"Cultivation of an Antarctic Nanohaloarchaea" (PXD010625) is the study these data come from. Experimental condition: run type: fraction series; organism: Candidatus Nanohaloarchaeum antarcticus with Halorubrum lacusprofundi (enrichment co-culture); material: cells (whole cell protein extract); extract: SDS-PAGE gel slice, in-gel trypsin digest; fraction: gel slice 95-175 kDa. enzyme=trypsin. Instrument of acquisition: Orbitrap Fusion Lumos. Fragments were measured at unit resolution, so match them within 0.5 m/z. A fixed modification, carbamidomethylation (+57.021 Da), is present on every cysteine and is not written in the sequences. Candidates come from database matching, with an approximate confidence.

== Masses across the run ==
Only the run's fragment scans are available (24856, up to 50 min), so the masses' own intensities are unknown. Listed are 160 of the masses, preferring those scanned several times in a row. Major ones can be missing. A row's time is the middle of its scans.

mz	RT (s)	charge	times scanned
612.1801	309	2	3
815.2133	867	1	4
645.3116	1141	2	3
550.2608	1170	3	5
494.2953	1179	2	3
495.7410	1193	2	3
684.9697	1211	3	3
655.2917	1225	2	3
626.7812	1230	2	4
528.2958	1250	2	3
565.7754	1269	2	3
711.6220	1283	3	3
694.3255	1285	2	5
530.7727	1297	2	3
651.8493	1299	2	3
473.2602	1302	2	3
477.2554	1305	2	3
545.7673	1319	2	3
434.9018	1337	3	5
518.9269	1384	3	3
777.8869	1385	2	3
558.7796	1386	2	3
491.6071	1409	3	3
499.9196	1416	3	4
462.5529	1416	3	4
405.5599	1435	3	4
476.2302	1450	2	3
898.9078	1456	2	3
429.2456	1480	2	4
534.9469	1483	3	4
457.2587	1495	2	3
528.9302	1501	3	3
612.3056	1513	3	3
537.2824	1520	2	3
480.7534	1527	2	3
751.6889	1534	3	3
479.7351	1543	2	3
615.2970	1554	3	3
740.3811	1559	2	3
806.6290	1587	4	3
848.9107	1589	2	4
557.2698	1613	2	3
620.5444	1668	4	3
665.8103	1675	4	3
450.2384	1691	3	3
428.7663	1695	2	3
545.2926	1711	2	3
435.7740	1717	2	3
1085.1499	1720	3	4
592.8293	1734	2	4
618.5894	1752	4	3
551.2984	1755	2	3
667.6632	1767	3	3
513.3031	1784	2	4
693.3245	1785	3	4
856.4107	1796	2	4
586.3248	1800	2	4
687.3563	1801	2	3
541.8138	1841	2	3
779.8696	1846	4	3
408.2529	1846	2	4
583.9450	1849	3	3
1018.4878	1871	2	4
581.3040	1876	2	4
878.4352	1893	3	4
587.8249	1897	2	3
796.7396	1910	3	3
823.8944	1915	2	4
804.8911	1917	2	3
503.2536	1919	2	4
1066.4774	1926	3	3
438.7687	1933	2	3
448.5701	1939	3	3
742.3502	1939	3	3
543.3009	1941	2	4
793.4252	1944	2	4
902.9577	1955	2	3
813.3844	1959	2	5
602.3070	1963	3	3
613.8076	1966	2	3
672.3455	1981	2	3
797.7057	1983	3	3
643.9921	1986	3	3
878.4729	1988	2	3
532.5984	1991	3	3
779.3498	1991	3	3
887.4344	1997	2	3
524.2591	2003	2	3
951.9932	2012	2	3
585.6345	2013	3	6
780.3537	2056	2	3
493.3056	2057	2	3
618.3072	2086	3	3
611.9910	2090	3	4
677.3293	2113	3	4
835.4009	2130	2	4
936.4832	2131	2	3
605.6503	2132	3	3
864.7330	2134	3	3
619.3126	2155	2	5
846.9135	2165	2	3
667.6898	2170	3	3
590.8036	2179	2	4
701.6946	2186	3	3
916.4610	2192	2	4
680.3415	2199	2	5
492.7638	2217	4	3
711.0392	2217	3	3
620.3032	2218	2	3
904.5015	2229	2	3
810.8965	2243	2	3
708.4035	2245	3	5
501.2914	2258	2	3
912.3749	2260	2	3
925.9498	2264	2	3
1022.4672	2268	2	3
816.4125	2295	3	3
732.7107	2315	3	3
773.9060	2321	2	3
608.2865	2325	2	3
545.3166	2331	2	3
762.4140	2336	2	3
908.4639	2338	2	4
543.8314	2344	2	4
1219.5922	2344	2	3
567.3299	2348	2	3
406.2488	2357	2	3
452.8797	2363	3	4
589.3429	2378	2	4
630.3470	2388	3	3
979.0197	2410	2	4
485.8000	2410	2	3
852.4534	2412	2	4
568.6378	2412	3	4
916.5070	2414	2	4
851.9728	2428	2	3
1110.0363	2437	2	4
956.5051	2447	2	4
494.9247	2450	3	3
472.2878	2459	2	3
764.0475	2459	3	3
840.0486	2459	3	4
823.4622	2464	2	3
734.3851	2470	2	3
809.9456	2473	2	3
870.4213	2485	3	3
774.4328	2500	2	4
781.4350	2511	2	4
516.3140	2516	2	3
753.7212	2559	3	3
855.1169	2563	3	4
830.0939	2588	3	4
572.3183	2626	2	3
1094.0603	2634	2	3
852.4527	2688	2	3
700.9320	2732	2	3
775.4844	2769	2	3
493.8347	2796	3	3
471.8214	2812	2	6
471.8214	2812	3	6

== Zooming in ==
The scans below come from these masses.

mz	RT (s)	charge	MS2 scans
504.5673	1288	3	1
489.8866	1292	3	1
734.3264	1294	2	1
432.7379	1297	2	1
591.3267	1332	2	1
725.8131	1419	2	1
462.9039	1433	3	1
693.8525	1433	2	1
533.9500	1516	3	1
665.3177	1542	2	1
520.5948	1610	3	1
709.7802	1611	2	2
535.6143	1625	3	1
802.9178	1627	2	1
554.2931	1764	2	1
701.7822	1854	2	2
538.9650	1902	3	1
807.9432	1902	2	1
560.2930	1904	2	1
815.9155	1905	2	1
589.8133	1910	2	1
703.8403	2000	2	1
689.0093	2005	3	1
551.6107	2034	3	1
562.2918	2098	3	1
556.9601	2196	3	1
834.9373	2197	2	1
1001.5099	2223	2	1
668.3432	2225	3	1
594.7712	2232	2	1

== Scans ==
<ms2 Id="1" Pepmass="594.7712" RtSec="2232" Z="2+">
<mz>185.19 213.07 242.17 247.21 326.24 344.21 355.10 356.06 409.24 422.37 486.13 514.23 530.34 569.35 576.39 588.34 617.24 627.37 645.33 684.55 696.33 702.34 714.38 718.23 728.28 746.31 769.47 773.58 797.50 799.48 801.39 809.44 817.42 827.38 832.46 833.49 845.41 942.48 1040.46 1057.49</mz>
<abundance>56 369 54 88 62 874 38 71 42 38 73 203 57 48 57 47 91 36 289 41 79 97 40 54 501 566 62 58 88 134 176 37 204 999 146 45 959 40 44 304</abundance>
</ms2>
Matched peaks:
y(2)	247.21
y(3)	344.21
b(5)	514.23
b(6)	645.33
b(7)	746.31
b(8)	845.41
b(9)	942.48
b(10)	1057.49
y(3)-H2O	326.24
b(6)-H2O	627.37
b(7)-H2O	728.28
b(8)-H2O	827.38
b(10)-NH3	1040.46
a(6)	617.24
a(8)	817.42
Interpretation: DGGFHMTVPDL - 98%

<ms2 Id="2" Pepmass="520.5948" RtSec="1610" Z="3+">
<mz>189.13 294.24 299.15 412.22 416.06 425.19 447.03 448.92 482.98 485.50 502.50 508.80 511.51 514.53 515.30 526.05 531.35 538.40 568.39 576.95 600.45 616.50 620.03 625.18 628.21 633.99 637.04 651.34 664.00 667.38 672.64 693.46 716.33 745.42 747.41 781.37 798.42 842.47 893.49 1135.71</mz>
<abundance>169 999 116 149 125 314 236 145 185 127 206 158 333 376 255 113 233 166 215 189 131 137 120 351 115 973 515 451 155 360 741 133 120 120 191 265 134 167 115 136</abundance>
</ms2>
Matched peaks:
y(2)	294.24
y(5)	651.34
y(7)	893.49
y(9)	1135.71
y(9)^2	568.39
y(10)^2	637.04
y(11)^2	672.64
y(11)^3	448.92
b(4)	425.19
b(5)	538.40
b(6)	667.38
b(7)	781.37
b(11)^2	633.99
a(2)	189.13
y(8)^2 or b(9)-NH3^2	511.51
parent-H2O^3	514.53
Interpretation: DTAHLENKELDFK - 99%

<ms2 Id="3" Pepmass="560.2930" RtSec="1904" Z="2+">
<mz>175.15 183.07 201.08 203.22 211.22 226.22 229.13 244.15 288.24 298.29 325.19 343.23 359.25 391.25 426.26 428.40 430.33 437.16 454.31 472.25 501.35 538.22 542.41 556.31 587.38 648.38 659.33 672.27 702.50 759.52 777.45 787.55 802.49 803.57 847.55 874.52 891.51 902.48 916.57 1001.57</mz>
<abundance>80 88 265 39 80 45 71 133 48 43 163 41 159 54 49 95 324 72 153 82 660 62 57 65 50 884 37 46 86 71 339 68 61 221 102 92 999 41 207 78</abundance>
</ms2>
Matched peaks:
y(1)	175.15
y(2)	288.24
y(3)	359.25
y(4)	430.33
y(5)	501.35
y(6)	648.38
y(7)	777.45
y(8)	891.51
b(2)	229.13
b(3)	343.23
b(4)	472.25
y(7)-H2O	759.52
y(8)-NH3	874.52
b(2)-H2O	211.22
b(3)-H2O	325.19
b(4)-H2O	454.31
b(6)-H2O	672.27
a(2)	201.08
Interpretation: EVNEFAAALR - 99%

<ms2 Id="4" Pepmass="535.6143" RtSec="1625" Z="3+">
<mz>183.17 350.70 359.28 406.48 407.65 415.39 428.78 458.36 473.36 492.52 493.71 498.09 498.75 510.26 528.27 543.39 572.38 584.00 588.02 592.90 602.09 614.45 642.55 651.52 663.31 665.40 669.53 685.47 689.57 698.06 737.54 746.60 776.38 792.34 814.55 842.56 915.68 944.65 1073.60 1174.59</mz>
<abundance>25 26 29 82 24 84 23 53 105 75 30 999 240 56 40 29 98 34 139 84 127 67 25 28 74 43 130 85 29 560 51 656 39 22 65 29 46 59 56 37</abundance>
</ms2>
Matched peaks:
y(3)	359.28
y(4)	473.36
y(5)	572.38
y(6)^2	350.70
y(7)^2	415.39
y(8)	944.65
y(9)	1073.60
y(10)	1174.59
y(10)^2	588.02
y(11)^2	669.53
y(12)^2	698.06
y(13)^2	746.60
y(13)^3	498.09
b(7)	776.38
y(7)-H2O^2	406.48
y(13)-H2O^2	737.54
a(2)	183.17
Interpretation: IPGYTEDEKVNIAR - 99%

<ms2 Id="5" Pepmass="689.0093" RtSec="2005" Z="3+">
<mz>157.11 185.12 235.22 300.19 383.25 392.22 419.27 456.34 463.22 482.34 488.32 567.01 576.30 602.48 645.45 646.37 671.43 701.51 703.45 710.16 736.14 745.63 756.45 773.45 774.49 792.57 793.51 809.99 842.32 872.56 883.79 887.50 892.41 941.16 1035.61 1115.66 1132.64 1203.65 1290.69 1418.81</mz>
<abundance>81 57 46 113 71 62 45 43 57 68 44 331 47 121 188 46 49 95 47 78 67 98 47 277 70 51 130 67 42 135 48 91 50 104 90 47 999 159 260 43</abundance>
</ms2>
Matched peaks:
y(3)	383.25
y(4)	482.34
y(5)	645.45
y(6)	773.45
y(7)	872.56
y(8)	1035.61
y(9)	1132.64
y(9)^2	567.01
y(10)	1203.65
y(10)^2	602.48
y(11)	1290.69
y(12)	1418.81
y(12)^2	710.16
y(13)^2	745.63
y(14)^2	809.99
y(15)^2	883.79
y(16)^2	941.16
b(2)	185.12
b(3)	300.19
b(5)	576.30
b(14)^2	792.57
y(6)-NH3	756.45
y(9)-NH3	1115.66
a(4)	419.27
y(1)-H2O or a(2)	157.11
y(5) iso1	646.37
y(6) iso1	774.49
Interpretation: ALDFEAQSAPYVQYVHAR - 99%

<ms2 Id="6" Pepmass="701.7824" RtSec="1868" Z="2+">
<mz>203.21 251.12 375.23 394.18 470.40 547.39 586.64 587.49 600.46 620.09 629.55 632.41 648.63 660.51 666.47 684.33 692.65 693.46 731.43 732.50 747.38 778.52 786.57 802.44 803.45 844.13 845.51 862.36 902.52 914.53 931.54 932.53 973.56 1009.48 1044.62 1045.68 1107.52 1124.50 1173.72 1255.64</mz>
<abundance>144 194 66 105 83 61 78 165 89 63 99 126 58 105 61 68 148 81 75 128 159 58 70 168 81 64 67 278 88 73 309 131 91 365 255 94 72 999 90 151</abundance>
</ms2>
Matched peaks:
y(3)	375.23
y(5)	632.41
y(6)	747.38
y(7)	862.36
y(8)	1009.48
y(9)	1124.50
y(10)	1255.64
b(3)	394.18
y(7)-NH3	845.51
y(9)-NH3	1107.52
a(2)	251.12
parent-H2O^2	692.65
Interpretation: FMDFDDQEAER - 99%

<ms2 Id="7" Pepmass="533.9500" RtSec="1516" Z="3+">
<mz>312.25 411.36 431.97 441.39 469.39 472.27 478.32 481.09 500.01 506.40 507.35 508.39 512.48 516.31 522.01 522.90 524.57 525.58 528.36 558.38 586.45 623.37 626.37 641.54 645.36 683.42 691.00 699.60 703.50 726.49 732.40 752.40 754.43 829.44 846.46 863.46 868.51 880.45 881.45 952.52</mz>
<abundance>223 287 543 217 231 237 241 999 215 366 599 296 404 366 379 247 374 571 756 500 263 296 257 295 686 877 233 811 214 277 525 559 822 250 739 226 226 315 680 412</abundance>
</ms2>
Matched peaks:
y(2)	312.25
y(3)	411.36
y(4)	558.38
y(5)	645.36
y(6)	732.40
y(7)	846.46
b(4)	512.48
b(5)	626.37
b(6)	683.42
b(7)	754.43
b(8)	868.51
b(9)^2	478.32
b(10)^2	522.01
y(7)-NH3	829.44
b(9)-H2O^2	469.39
b(11)-H2O^2	586.45
parent-H2O^3	528.36
Interpretation: RLLENGANSSFVHR - 99%

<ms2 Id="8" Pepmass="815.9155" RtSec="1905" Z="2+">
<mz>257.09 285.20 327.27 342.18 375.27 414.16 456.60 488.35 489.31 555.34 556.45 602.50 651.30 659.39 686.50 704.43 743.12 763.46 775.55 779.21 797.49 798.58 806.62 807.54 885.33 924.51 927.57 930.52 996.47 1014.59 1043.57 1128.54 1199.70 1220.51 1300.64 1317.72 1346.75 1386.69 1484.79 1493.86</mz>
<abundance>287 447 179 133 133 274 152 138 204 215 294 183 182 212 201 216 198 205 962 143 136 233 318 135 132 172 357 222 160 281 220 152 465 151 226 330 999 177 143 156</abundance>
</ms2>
Matched peaks:
y(8)	927.57
y(9)	1014.59
y(11)	1199.70
y(12)	1346.75
y(13)	1493.86
b(2)	285.20
b(4)	489.31
b(6)	704.43
b(8)	930.52
b(9)	1043.57
b(11)	1300.64
b(13)	1484.79
b(13)^2	743.12
b(3)-H2O	414.16
b(6)-H2O	686.50
a(2)	257.09
parent-H2O^2	806.62
Interpretation: HFFGQSPELQELAK - 99%

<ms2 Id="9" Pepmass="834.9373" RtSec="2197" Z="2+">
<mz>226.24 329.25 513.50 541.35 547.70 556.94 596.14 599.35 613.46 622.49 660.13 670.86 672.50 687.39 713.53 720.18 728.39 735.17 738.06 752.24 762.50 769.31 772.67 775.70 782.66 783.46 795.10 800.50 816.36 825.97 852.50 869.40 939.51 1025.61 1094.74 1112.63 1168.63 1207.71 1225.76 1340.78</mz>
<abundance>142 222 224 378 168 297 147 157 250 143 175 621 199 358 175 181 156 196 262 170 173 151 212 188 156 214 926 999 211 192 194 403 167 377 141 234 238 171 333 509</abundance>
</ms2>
Matched peaks:
y(2)	329.25
y(7)	869.40
b(6)	687.39
b(7)	800.50
b(9)	1025.61
b(9)^2	513.50
b(10)	1112.63
b(10)^2	556.94
b(11)	1225.76
b(11)^2	613.46
b(12)	1340.78
b(12)^2	670.86
b(5)-NH3	541.35
b(7)-NH3	783.46
b(11)-H2O	1207.71
parent-H2O^2	825.97
Interpretation: KGMKLELPQSIDYF - 99%

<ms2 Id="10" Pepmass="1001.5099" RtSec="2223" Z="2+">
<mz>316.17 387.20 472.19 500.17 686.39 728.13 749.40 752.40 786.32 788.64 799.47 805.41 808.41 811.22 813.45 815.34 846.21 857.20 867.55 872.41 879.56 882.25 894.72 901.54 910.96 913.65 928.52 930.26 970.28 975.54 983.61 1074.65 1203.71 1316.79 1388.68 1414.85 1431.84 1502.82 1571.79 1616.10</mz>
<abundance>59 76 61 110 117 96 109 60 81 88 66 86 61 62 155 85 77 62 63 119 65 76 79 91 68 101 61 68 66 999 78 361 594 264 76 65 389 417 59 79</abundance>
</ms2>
Matched peaks:
y(6)	749.40
y(8)	975.54
y(9)	1074.65
y(10)	1203.71
y(11)	1316.79
y(12)	1431.84
y(13)	1502.82
y(14)	1616.10
b(4)	387.20
b(5)	500.17
b(7)	686.39
b(8)	799.47
b(9)	928.52
y(12)-NH3	1414.85
y(15)-H2O^2	857.20
a(5)	472.19
a(13)	1388.68
Interpretation: AAEDLADIEVPEYAQVIR - 99%

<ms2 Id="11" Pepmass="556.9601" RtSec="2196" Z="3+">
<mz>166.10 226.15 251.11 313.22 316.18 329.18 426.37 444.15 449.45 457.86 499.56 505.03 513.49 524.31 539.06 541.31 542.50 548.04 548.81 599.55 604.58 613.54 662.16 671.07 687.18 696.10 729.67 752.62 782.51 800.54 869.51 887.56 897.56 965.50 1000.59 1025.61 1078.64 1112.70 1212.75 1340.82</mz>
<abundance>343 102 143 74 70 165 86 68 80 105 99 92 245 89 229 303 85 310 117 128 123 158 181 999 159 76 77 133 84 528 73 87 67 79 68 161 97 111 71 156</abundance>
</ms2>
The same neutral mass as scan 9, in a different charge state and at about the same time. Recurring here: that scan's b(9), b(9)^2, b(10), b(11)^2, b(12), b(12)^2, y(2) and y(7).
Matched peaks:
y(1)	166.10
y(2)	329.18
y(3)	444.15
y(7)	869.51
b(7)	800.54
b(8)	897.56
b(8)^2	449.45
b(9)	1025.61
b(9)^2	513.49
b(10)	1112.70
b(11)^2	613.54
b(12)	1340.82
b(12)^2	671.07
b(13)^2	752.62
y(8)-NH3	965.50
b(5)-NH3	541.31
b(7)-H2O	782.51
b(10)-H2O^2	548.04
b(11)-H2O^2	604.58
b(12)-H2O^2	662.16
b(5)-NH3 iso1	542.50
Interpretation: KGMKLELPQSIDYF - 99%

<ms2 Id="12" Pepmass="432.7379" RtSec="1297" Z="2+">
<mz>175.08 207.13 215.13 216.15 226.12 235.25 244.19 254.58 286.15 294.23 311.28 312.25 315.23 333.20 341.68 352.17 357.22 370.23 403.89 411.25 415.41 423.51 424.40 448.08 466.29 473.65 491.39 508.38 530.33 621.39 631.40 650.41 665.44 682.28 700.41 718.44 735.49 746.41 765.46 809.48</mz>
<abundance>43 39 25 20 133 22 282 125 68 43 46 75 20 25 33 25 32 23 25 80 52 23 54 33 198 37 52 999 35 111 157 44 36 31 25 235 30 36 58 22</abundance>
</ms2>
Matched peaks:
y(1)	175.08
y(2)	312.25
y(3)	411.25
y(4)	508.38
y(4)^2	254.58
y(5)	621.39
y(5)^2	311.28
y(6)	735.49
b(2)	244.19
b(3)	357.22
y(2)-H2O	294.23
y(4)-NH3	491.39
y(6)-NH3	718.44
b(2)-H2O	226.12
Interpretation: ENIPVHR - 99%

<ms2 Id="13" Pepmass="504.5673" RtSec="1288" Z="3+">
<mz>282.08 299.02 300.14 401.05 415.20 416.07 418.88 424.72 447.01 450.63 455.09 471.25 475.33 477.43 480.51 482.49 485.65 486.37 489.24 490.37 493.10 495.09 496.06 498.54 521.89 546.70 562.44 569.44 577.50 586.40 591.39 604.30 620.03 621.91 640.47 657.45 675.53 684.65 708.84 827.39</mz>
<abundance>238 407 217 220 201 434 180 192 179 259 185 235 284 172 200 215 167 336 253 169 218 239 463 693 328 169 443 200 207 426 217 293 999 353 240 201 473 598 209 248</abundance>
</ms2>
Matched peaks:
y(6)	640.47
y(8)^2	424.72
y(9)^2	489.24
y(10)^2	562.44
y(11)^2	620.03
y(12)^2	684.65
b(7)^2	401.05
parent-H2O^3	498.54
Interpretation: GSEDFQHAHEVAGK - 99%

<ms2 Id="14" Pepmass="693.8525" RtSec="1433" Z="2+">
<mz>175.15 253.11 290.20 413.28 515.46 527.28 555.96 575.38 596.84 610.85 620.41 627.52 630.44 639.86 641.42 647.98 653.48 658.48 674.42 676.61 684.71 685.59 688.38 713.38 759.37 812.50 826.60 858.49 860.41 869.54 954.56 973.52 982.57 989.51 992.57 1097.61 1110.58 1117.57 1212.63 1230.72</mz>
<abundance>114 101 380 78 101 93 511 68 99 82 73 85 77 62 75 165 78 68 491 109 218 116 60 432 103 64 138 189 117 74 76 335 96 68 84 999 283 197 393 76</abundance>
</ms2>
Matched peaks:
y(1)	175.15
y(2)	290.20
y(5)	575.38
y(6)	674.42
y(8)	860.41
y(9)	989.51
y(10)	1117.57
b(4)	527.28
b(6)	713.38
b(7)	812.50
b(8)	869.54
b(9)	982.57
b(10)	1097.61
b(11)	1212.63
b(2)-NH3	253.11
a(9)	954.56
parent-H2O^2	684.71
Interpretation: LRQEADVGIDDR - 99%

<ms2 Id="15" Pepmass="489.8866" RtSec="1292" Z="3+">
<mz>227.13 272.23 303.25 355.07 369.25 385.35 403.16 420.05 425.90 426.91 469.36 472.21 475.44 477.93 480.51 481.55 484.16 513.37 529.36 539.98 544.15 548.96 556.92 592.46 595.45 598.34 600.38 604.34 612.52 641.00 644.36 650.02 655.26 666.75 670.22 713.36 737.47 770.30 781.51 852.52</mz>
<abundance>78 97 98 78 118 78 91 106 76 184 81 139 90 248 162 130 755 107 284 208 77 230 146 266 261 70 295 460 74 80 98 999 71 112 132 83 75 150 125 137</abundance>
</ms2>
Matched peaks:
y(2)	272.23
y(3)	385.35
y(4)	513.37
y(5)	600.38
y(6)	737.47
y(6)^2	369.25
y(7)	852.52
y(7)^2	426.91
y(9)^2	548.96
y(11)^2	670.22
y(8)-H2O^2	475.44
y(9)-H2O^2	539.98
b(2)-NH3	227.13
b(3)-NH3	355.07
b(5)-H2O	598.34
b(7)-H2O^2	425.90
b(8)-H2O^2	469.36
Interpretation: QDQEDDHSQLPR - 99%

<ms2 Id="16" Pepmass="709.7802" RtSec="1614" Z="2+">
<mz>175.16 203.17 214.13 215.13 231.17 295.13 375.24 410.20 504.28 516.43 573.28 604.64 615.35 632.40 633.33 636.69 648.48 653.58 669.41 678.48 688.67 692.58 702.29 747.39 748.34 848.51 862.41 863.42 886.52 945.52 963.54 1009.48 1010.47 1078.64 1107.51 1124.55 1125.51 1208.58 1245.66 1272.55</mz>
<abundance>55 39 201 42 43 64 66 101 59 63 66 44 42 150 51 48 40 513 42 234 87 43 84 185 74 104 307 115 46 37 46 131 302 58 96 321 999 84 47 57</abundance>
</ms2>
Relative to scan 6, the neutral mass is about 16.00 Da heavier. Recurring here: scan 6's y(3), y(5), y(6), y(7), y(8) and y(9). Shifted by that mass: scan 6's b(3) to 410.20.
Matched peaks:
y(1)	175.16
y(3)	375.24
y(4)	504.28
y(5)	632.40
y(6)	747.39
y(7)	862.41
y(8)	1009.48
y(9)	1124.55
b(2)	295.13
b(3)	410.20
y(5)-NH3	615.35
y(9)-NH3	1107.51
y(5) iso1	633.33
y(6) iso1	748.34
y(7) iso1	863.42
Interpretation: FM(ox)DFDDQEAER - 99%

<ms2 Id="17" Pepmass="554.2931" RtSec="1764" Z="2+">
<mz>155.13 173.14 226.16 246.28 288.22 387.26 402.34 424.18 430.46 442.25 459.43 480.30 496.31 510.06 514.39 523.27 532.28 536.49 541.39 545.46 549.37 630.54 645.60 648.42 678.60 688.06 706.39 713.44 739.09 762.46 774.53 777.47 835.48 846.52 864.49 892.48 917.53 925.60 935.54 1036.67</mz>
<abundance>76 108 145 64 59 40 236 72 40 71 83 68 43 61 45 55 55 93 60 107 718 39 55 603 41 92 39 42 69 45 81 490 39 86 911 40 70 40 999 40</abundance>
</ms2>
Matched peaks:
y(2)	246.28
y(4)	402.34
y(5)	549.37
y(6)	648.42
y(7)	777.47
y(8)	864.49
y(9)	935.54
y(10)	1036.67
b(2)	173.14
b(7)	706.39
y(5)-NH3	532.28
y(8)-H2O	846.52
y(9)-H2O	917.53
y(9)-H2O^2	459.43
b(2)-H2O	155.13
b(3)-H2O	226.16
b(5)-H2O	442.25
b(6)-H2O	541.39
parent-H2O^2	545.46
Interpretation: ATASEVFGVAR - 99%

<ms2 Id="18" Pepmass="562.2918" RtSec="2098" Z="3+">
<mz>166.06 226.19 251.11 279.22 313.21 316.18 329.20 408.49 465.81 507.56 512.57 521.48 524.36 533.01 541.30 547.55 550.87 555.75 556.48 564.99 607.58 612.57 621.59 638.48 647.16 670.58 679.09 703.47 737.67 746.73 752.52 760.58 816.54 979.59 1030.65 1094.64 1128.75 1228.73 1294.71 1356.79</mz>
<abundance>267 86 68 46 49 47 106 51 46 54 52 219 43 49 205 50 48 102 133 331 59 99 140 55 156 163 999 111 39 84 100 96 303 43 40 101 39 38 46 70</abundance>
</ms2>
Relative to scan 9, the neutral mass is about 15.99 Da heavier. Recurring here: that scan's y(2). Shifted by that mass, divided by the ion's charge: scan 9's b(6) to 703.47, b(7) to 816.54, b(9)^2 to 521.48, b(10) to 1128.75, b(10)^2 to 564.99.
Matched peaks:
y(1)	166.06
y(2)	329.20
b(6)	703.47
b(7)	816.54
b(9)^2	521.48
b(10)	1128.75
b(10)^2	564.99
b(11)^2	621.59
b(12)	1356.79
b(12)^2	679.09
b(13)^2	760.58
y(9)-NH3	1094.64
b(3)-NH3	316.18
b(9)-H2O^2	512.57
b(11)-H2O^2	612.57
Interpretation: KGM(ox)KLELPQSIDYF - 99%

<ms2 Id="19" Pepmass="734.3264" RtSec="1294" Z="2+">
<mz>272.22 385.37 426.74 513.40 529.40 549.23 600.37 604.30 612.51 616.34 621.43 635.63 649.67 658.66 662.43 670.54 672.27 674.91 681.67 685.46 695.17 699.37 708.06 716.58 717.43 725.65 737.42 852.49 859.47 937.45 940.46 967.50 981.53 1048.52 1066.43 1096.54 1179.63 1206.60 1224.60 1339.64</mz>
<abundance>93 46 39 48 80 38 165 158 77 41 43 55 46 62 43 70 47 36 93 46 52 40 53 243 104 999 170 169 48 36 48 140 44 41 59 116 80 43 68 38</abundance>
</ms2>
Same neutral mass as scan 15, in a different charge state and at about the same time. The peaks in common include that scan's y(2), y(3), y(4), y(5), y(6), y(7), y(7)^2 and y(11)^2.
Matched peaks:
y(2)	272.22
y(3)	385.37
y(4)	513.40
y(5)	600.37
y(6)	737.42
y(7)	852.49
y(7)^2	426.74
y(8)	967.50
y(9)	1096.54
y(10)	1224.60
y(11)	1339.64
y(11)^2	670.54
b(5)	616.34
y(10)-H2O	1206.60
b(8)-H2O	937.45
b(9)-NH3	1066.43
b(10)-NH3	1179.63
parent-H2O^2	725.65
Interpretation: QDQEDDHSQLPR - 99%

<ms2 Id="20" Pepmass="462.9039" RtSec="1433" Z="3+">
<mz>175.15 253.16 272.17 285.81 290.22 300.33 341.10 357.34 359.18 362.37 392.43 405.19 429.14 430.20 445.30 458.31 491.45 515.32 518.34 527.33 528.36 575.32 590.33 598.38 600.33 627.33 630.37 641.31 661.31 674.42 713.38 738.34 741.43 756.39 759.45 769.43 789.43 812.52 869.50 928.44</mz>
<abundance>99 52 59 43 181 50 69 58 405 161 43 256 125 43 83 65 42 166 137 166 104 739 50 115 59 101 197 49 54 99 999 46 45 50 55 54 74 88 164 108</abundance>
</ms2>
The same neutral mass as scan 14, in a different charge state and at about the same time. Recurring here: that scan's b(4), b(6), b(7), b(8), y(1), y(2), y(5) and y(6).
Matched peaks:
y(1)	175.15
y(2)	290.22
y(3)	405.19
y(4)	518.34
y(5)	575.32
y(6)	674.42
y(7)	789.43
b(4)	527.33
b(5)	598.38
b(6)	713.38
b(6)^2	357.34
b(7)	812.52
b(8)	869.50
y(2)-H2O	272.17
b(2)-NH3	253.16
Interpretation: LRQEADVGIDDR - 99%

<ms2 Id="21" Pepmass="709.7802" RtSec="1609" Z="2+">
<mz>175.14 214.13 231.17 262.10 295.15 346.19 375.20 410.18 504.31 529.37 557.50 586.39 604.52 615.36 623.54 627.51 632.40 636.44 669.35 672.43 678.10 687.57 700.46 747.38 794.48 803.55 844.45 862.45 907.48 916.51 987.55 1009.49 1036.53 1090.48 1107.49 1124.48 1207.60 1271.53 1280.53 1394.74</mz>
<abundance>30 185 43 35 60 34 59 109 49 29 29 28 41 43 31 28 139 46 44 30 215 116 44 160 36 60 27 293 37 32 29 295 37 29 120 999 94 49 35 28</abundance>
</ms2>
The same precursor as scan 16 and at about the same time. The peaks in common include scan 16's y(1), y(3), y(4), y(5), y(6), y(7), y(8) and y(9).
Matched peaks:
y(1)	175.14
y(3)	375.20
y(4)	504.31
y(5)	632.40
y(6)	747.38
y(7)	862.45
y(8)	1009.49
y(9)	1124.48
y(10)	1271.53
y(10)^2	636.44
b(2)	295.15
b(3)	410.18
b(5)	672.43
y(5)-NH3	615.36
y(7)-H2O	844.45
y(9)-NH3	1107.49
a(4)	529.37
Interpretation: FM(ox)DFDDQEAER - 99%

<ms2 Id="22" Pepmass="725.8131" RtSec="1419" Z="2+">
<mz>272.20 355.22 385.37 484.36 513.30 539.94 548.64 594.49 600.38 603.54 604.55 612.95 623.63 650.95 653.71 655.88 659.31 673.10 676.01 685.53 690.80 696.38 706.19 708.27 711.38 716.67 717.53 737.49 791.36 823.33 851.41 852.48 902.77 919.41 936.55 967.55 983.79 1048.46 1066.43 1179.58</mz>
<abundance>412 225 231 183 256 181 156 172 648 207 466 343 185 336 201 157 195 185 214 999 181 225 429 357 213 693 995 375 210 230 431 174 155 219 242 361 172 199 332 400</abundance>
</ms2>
Compared with scan 15, the neutral mass is about 17.03 Da lighter. Shared peaks include that scan's y(2), y(3), y(4), y(5), y(6) and y(7).
Matched peaks:
y(2)	272.20
y(3)	385.37
y(4)	513.30
y(5)	600.38
y(6)	737.49
y(7)	852.48
y(8)	967.55
y(10)^2	612.95
b(3)	355.22
b(7)	851.41
b(9)	1066.43
b(10)	1179.58
y(9)-H2O^2	539.94
b(6)-H2O	696.38
b(9)-H2O	1048.46
a(7)	823.33
b(4) or y(8)^2	484.36
parent-H2O^2	716.67
Interpretation: (pyro)-QDQEDDHSQLPR - 99%

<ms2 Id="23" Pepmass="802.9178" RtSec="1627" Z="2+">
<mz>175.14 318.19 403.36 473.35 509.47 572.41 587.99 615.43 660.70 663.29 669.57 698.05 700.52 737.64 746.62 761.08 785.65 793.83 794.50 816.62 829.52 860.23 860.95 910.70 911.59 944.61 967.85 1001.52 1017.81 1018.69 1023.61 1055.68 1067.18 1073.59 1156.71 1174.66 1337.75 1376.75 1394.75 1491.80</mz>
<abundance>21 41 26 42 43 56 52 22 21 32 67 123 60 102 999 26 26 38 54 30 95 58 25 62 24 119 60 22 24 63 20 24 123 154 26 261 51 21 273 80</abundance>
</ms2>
The same neutral mass as scan 4, at another charge and at about the same time. Shared peaks include scan 4's y(5), y(8), y(9), y(10), y(10)^2, y(11)^2, y(12)^2 and y(13)^2.
Matched peaks:
y(1)	175.14
y(4)	473.35
y(5)	572.41
y(6)	700.52
y(7)	829.52
y(8)	944.61
y(9)	1073.59
y(10)	1174.66
y(10)^2	587.99
y(11)	1337.75
y(11)^2	669.57
y(12)	1394.75
y(12)^2	698.05
y(13)	1491.80
y(13)^2	746.62
y(9)-H2O	1055.68
y(10)-H2O	1156.71
y(12)-H2O	1376.75
y(13)-H2O^2	737.64
a(4)	403.36
Interpretation: IPGYTEDEKVNIAR - 99%

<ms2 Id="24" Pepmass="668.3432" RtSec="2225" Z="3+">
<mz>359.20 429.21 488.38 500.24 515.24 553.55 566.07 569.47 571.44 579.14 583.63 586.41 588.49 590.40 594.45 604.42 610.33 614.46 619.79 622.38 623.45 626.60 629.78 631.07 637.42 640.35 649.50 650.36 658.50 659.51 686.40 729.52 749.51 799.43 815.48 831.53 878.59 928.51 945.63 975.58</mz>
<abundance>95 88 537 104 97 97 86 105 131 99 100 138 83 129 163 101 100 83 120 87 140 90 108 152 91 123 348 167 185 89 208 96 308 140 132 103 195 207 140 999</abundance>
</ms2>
Matched peaks:
y(5)	586.41
y(6)	749.51
y(7)	878.59
y(8)	975.58
y(8)^2	488.38
b(5)	500.24
b(6)	571.44
b(7)	686.40
b(8)	799.43
b(9)	928.51
a(4)	359.20
Interpretation: AAEDLADIEVPEYAQVIR as its M+1 isotope - 99%

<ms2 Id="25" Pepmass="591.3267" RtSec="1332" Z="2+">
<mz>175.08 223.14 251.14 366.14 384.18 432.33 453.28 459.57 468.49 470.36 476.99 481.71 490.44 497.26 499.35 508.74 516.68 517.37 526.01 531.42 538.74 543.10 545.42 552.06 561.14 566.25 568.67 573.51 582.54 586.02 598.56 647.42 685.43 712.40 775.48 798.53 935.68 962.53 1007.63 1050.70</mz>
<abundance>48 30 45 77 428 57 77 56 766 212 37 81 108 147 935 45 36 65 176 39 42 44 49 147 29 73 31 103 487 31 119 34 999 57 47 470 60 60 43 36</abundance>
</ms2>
Matched peaks:
y(1)	175.08
y(4)	470.36
y(5)	598.56
y(6)	685.43
y(7)	798.53
y(8)	935.68
y(8)^2	468.49
y(9)	1050.70
y(9)^2	526.01
b(3)	384.18
b(4)	497.26
b(6)	712.40
b(9)	1007.63
y(4)-NH3	453.28
b(3)-H2O	366.14
b(5)-H2O	566.25
parent-H2O^2	582.54
Interpretation: MDHISKPVVR - 99%

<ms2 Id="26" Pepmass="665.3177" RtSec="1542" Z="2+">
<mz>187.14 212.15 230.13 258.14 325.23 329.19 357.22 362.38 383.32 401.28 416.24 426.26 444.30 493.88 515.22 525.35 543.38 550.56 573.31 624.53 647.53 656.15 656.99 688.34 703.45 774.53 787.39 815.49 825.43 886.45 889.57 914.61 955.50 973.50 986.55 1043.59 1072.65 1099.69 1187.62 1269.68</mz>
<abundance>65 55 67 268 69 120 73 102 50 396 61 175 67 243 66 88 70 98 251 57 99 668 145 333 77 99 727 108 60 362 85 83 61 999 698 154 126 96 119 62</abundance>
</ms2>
Matched peaks:
y(3)	401.28
y(5)	573.31
y(6)	688.34
y(7)	787.39
y(8)	886.45
y(9)	973.50
y(10)	1072.65
y(11)	1187.62
b(3)	258.14
b(4)	357.22
b(5)	444.30
b(6)	543.38
y(3)-H2O	383.32
y(9)-H2O	955.50
b(5)-H2O	426.26
b(6)-H2O	525.35
b(7)-H2O	624.53
a(3)	230.13
a(4)	329.19
a(5)	416.24
parent-H2O^2	656.15
Interpretation: AADVSVVDGDPER - 99%

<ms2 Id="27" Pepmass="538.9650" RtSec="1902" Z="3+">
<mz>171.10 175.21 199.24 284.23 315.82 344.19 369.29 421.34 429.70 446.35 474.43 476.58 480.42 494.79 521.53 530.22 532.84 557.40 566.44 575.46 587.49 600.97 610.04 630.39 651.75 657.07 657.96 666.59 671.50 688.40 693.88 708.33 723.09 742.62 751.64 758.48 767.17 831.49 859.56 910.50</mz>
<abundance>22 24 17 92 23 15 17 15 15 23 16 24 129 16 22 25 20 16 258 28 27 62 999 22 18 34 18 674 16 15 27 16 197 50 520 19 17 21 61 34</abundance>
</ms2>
Matched peaks:
y(1)	175.21
y(5)	630.39
y(5)^2	315.82
y(8)^2	480.42
y(10)^2	566.44
y(11)^2	610.04
y(12)^2	666.59
y(13)^2	723.09
y(14)^2	751.64
b(2)	171.10
b(3)	284.23
y(11)-H2O^2	600.97
Interpretation: LGLLSGDTVEIRGER - 99%

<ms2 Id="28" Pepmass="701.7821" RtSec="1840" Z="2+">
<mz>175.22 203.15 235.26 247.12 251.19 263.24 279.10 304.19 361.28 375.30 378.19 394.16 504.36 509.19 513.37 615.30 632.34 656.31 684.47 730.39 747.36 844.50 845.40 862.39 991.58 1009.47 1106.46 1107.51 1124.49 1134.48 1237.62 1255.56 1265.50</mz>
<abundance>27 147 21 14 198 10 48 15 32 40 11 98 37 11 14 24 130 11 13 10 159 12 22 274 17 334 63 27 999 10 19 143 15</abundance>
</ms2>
Same precursor as scan 6 and at about the same time. The peaks in common include scan 6's b(3), y(3), y(5), y(6), y(7), y(8), y(9) and y(10).
Matched peaks:
y(1)	175.22
y(2)	304.19
y(3)	375.30
y(4)	504.36
y(5)	632.34
y(6)	747.36
y(7)	862.39
y(8)	1009.47
y(9)	1124.49
y(10)	1255.56
b(2)	279.10
b(3)	394.16
b(5)	656.31
y(5)-NH3	615.30
y(7)-NH3	845.40
y(9)-H2O	1106.46
a(2)	251.19
Interpretation: FMDFDDQEAER - 99%

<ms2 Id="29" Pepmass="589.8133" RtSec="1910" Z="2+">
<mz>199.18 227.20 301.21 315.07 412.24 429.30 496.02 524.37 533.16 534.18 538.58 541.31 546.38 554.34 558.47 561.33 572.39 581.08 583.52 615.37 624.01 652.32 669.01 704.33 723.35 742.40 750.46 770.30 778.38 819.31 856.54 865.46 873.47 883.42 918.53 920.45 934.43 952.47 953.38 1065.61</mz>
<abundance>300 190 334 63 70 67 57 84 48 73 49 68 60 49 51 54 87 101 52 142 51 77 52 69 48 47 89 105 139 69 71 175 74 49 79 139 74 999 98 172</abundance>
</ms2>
Matched peaks:
y(3)	301.21
y(4)	429.30
y(5)	615.37
y(6)	778.38
y(7)	865.46
y(8)	952.47
y(9)	1065.61
b(2)	227.20
b(6)	750.46
y(4)-NH3	412.24
y(8)-H2O	934.43
y(9)-H2O^2	524.37
b(5)-H2O	546.38
a(2)	199.18
parent-H2O^2	581.08
y(8) iso1	953.38
Interpretation: LLSSYWQPGK - 99%

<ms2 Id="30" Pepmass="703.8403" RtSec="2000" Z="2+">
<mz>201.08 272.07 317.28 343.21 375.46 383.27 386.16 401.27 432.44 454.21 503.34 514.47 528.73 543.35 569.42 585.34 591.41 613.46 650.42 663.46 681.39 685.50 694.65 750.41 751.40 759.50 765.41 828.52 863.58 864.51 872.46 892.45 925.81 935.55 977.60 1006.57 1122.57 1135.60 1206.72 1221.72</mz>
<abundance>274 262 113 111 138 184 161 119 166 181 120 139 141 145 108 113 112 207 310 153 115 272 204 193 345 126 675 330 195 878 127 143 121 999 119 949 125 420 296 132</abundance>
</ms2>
Matched peaks:
y(3)	317.28
y(4)	432.44
y(5)	503.34
y(6)	650.42
y(7)	765.41
y(8)	864.51
y(9)	935.55
y(10)	1006.57
y(11)	1135.60
y(12)	1206.72
b(2)	201.08
b(3)	272.07
b(4)	401.27
b(6)	543.35
b(5)-H2O	454.21
b(4)-H2O or y(7)^2	383.27
Interpretation: EAAEAAVDFADGLK - 99%

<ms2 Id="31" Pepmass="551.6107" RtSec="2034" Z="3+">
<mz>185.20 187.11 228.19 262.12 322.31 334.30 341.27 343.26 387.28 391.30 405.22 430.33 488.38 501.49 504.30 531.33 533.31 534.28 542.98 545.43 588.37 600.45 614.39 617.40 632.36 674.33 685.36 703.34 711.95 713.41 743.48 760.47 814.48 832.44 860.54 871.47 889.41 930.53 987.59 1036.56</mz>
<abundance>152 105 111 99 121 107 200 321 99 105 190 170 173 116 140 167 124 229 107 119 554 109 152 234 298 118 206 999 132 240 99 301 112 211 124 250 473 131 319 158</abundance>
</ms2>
Matched peaks:
y(3)	343.26
y(4)	430.33
y(5)	531.33
y(6)	588.37
y(7)	703.34
y(8)	832.44
y(9)	889.41
y(10)	1036.56
b(3)	341.27
b(4)	488.38
b(5)	617.40
b(9)^2	533.31
y(2)-H2O	228.19
y(7)-H2O	685.36
y(9)-H2O	871.47
y(13)-H2O^2	711.95
a(2)	185.20
Interpretation: IVQFEFGEDGTSPVK - 99%

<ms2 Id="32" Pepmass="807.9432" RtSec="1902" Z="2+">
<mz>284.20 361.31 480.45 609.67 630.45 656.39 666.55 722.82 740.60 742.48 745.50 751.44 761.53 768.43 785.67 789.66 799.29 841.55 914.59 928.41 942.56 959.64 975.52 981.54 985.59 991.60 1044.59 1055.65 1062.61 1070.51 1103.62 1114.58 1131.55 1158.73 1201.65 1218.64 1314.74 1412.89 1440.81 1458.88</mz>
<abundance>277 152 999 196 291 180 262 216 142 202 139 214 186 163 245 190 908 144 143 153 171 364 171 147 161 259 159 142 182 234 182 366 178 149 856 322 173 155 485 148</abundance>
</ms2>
Same neutral mass as scan 27, at another charge and at about the same time. Recurring here: scan 27's b(3), y(5), y(8)^2, y(12)^2 and y(14)^2.
Matched peaks:
y(3)	361.31
y(5)	630.45
y(8)	959.64
y(8)^2	480.45
y(10)	1131.55
y(11)	1218.64
y(12)^2	666.55
y(14)^2	751.44
b(3)	284.20
b(7)	656.39
b(10)	985.59
b(14)	1440.81
y(7)-NH3	841.55
y(8)-NH3	942.56
y(10)-NH3	1114.58
y(11)-NH3	1201.65
y(12)-NH3	1314.74
y(6)-NH3 or y(14)-H2O^2	742.48
parent-H2O^2	799.29
Interpretation: LGLLSGDTVEIRGER - 99%

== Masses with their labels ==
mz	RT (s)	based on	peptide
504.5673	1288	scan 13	GSEDFQHAHEVAGK
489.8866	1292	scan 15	QDQEDDHSQLPR
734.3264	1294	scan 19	QDQEDDHSQLPR
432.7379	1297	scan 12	ENIPVHR
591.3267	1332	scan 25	MDHISKPVVR
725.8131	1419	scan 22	(pyro)-QDQEDDHSQLPR
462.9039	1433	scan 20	LRQEADVGIDDR
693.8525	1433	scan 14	LRQEADVGIDDR
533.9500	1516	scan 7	RLLENGANSSFVHR
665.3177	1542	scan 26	AADVSVVDGDPER
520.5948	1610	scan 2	DTAHLENKELDFK
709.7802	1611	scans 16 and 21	FM(ox)DFDDQEAER
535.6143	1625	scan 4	IPGYTEDEKVNIAR
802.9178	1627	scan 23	IPGYTEDEKVNIAR
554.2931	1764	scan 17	ATASEVFGVAR
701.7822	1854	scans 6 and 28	FMDFDDQEAER
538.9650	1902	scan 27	LGLLSGDTVEIRGER
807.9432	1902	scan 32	LGLLSGDTVEIRGER
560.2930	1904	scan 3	EVNEFAAALR
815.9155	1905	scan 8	HFFGQSPELQELAK
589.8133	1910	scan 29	LLSSYWQPGK
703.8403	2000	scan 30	EAAEAAVDFADGLK
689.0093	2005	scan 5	ALDFEAQSAPYVQYVHAR
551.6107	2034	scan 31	IVQFEFGEDGTSPVK
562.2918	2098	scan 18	KGM(ox)KLELPQSIDYF
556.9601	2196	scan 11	KGMKLELPQSIDYF
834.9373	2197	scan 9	KGMKLELPQSIDYF
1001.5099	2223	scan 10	AAEDLADIEVPEYAQVIR
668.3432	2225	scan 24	AAEDLADIEVPEYAQVIR as its M+1 isotope
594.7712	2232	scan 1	DGGFHMTVPDL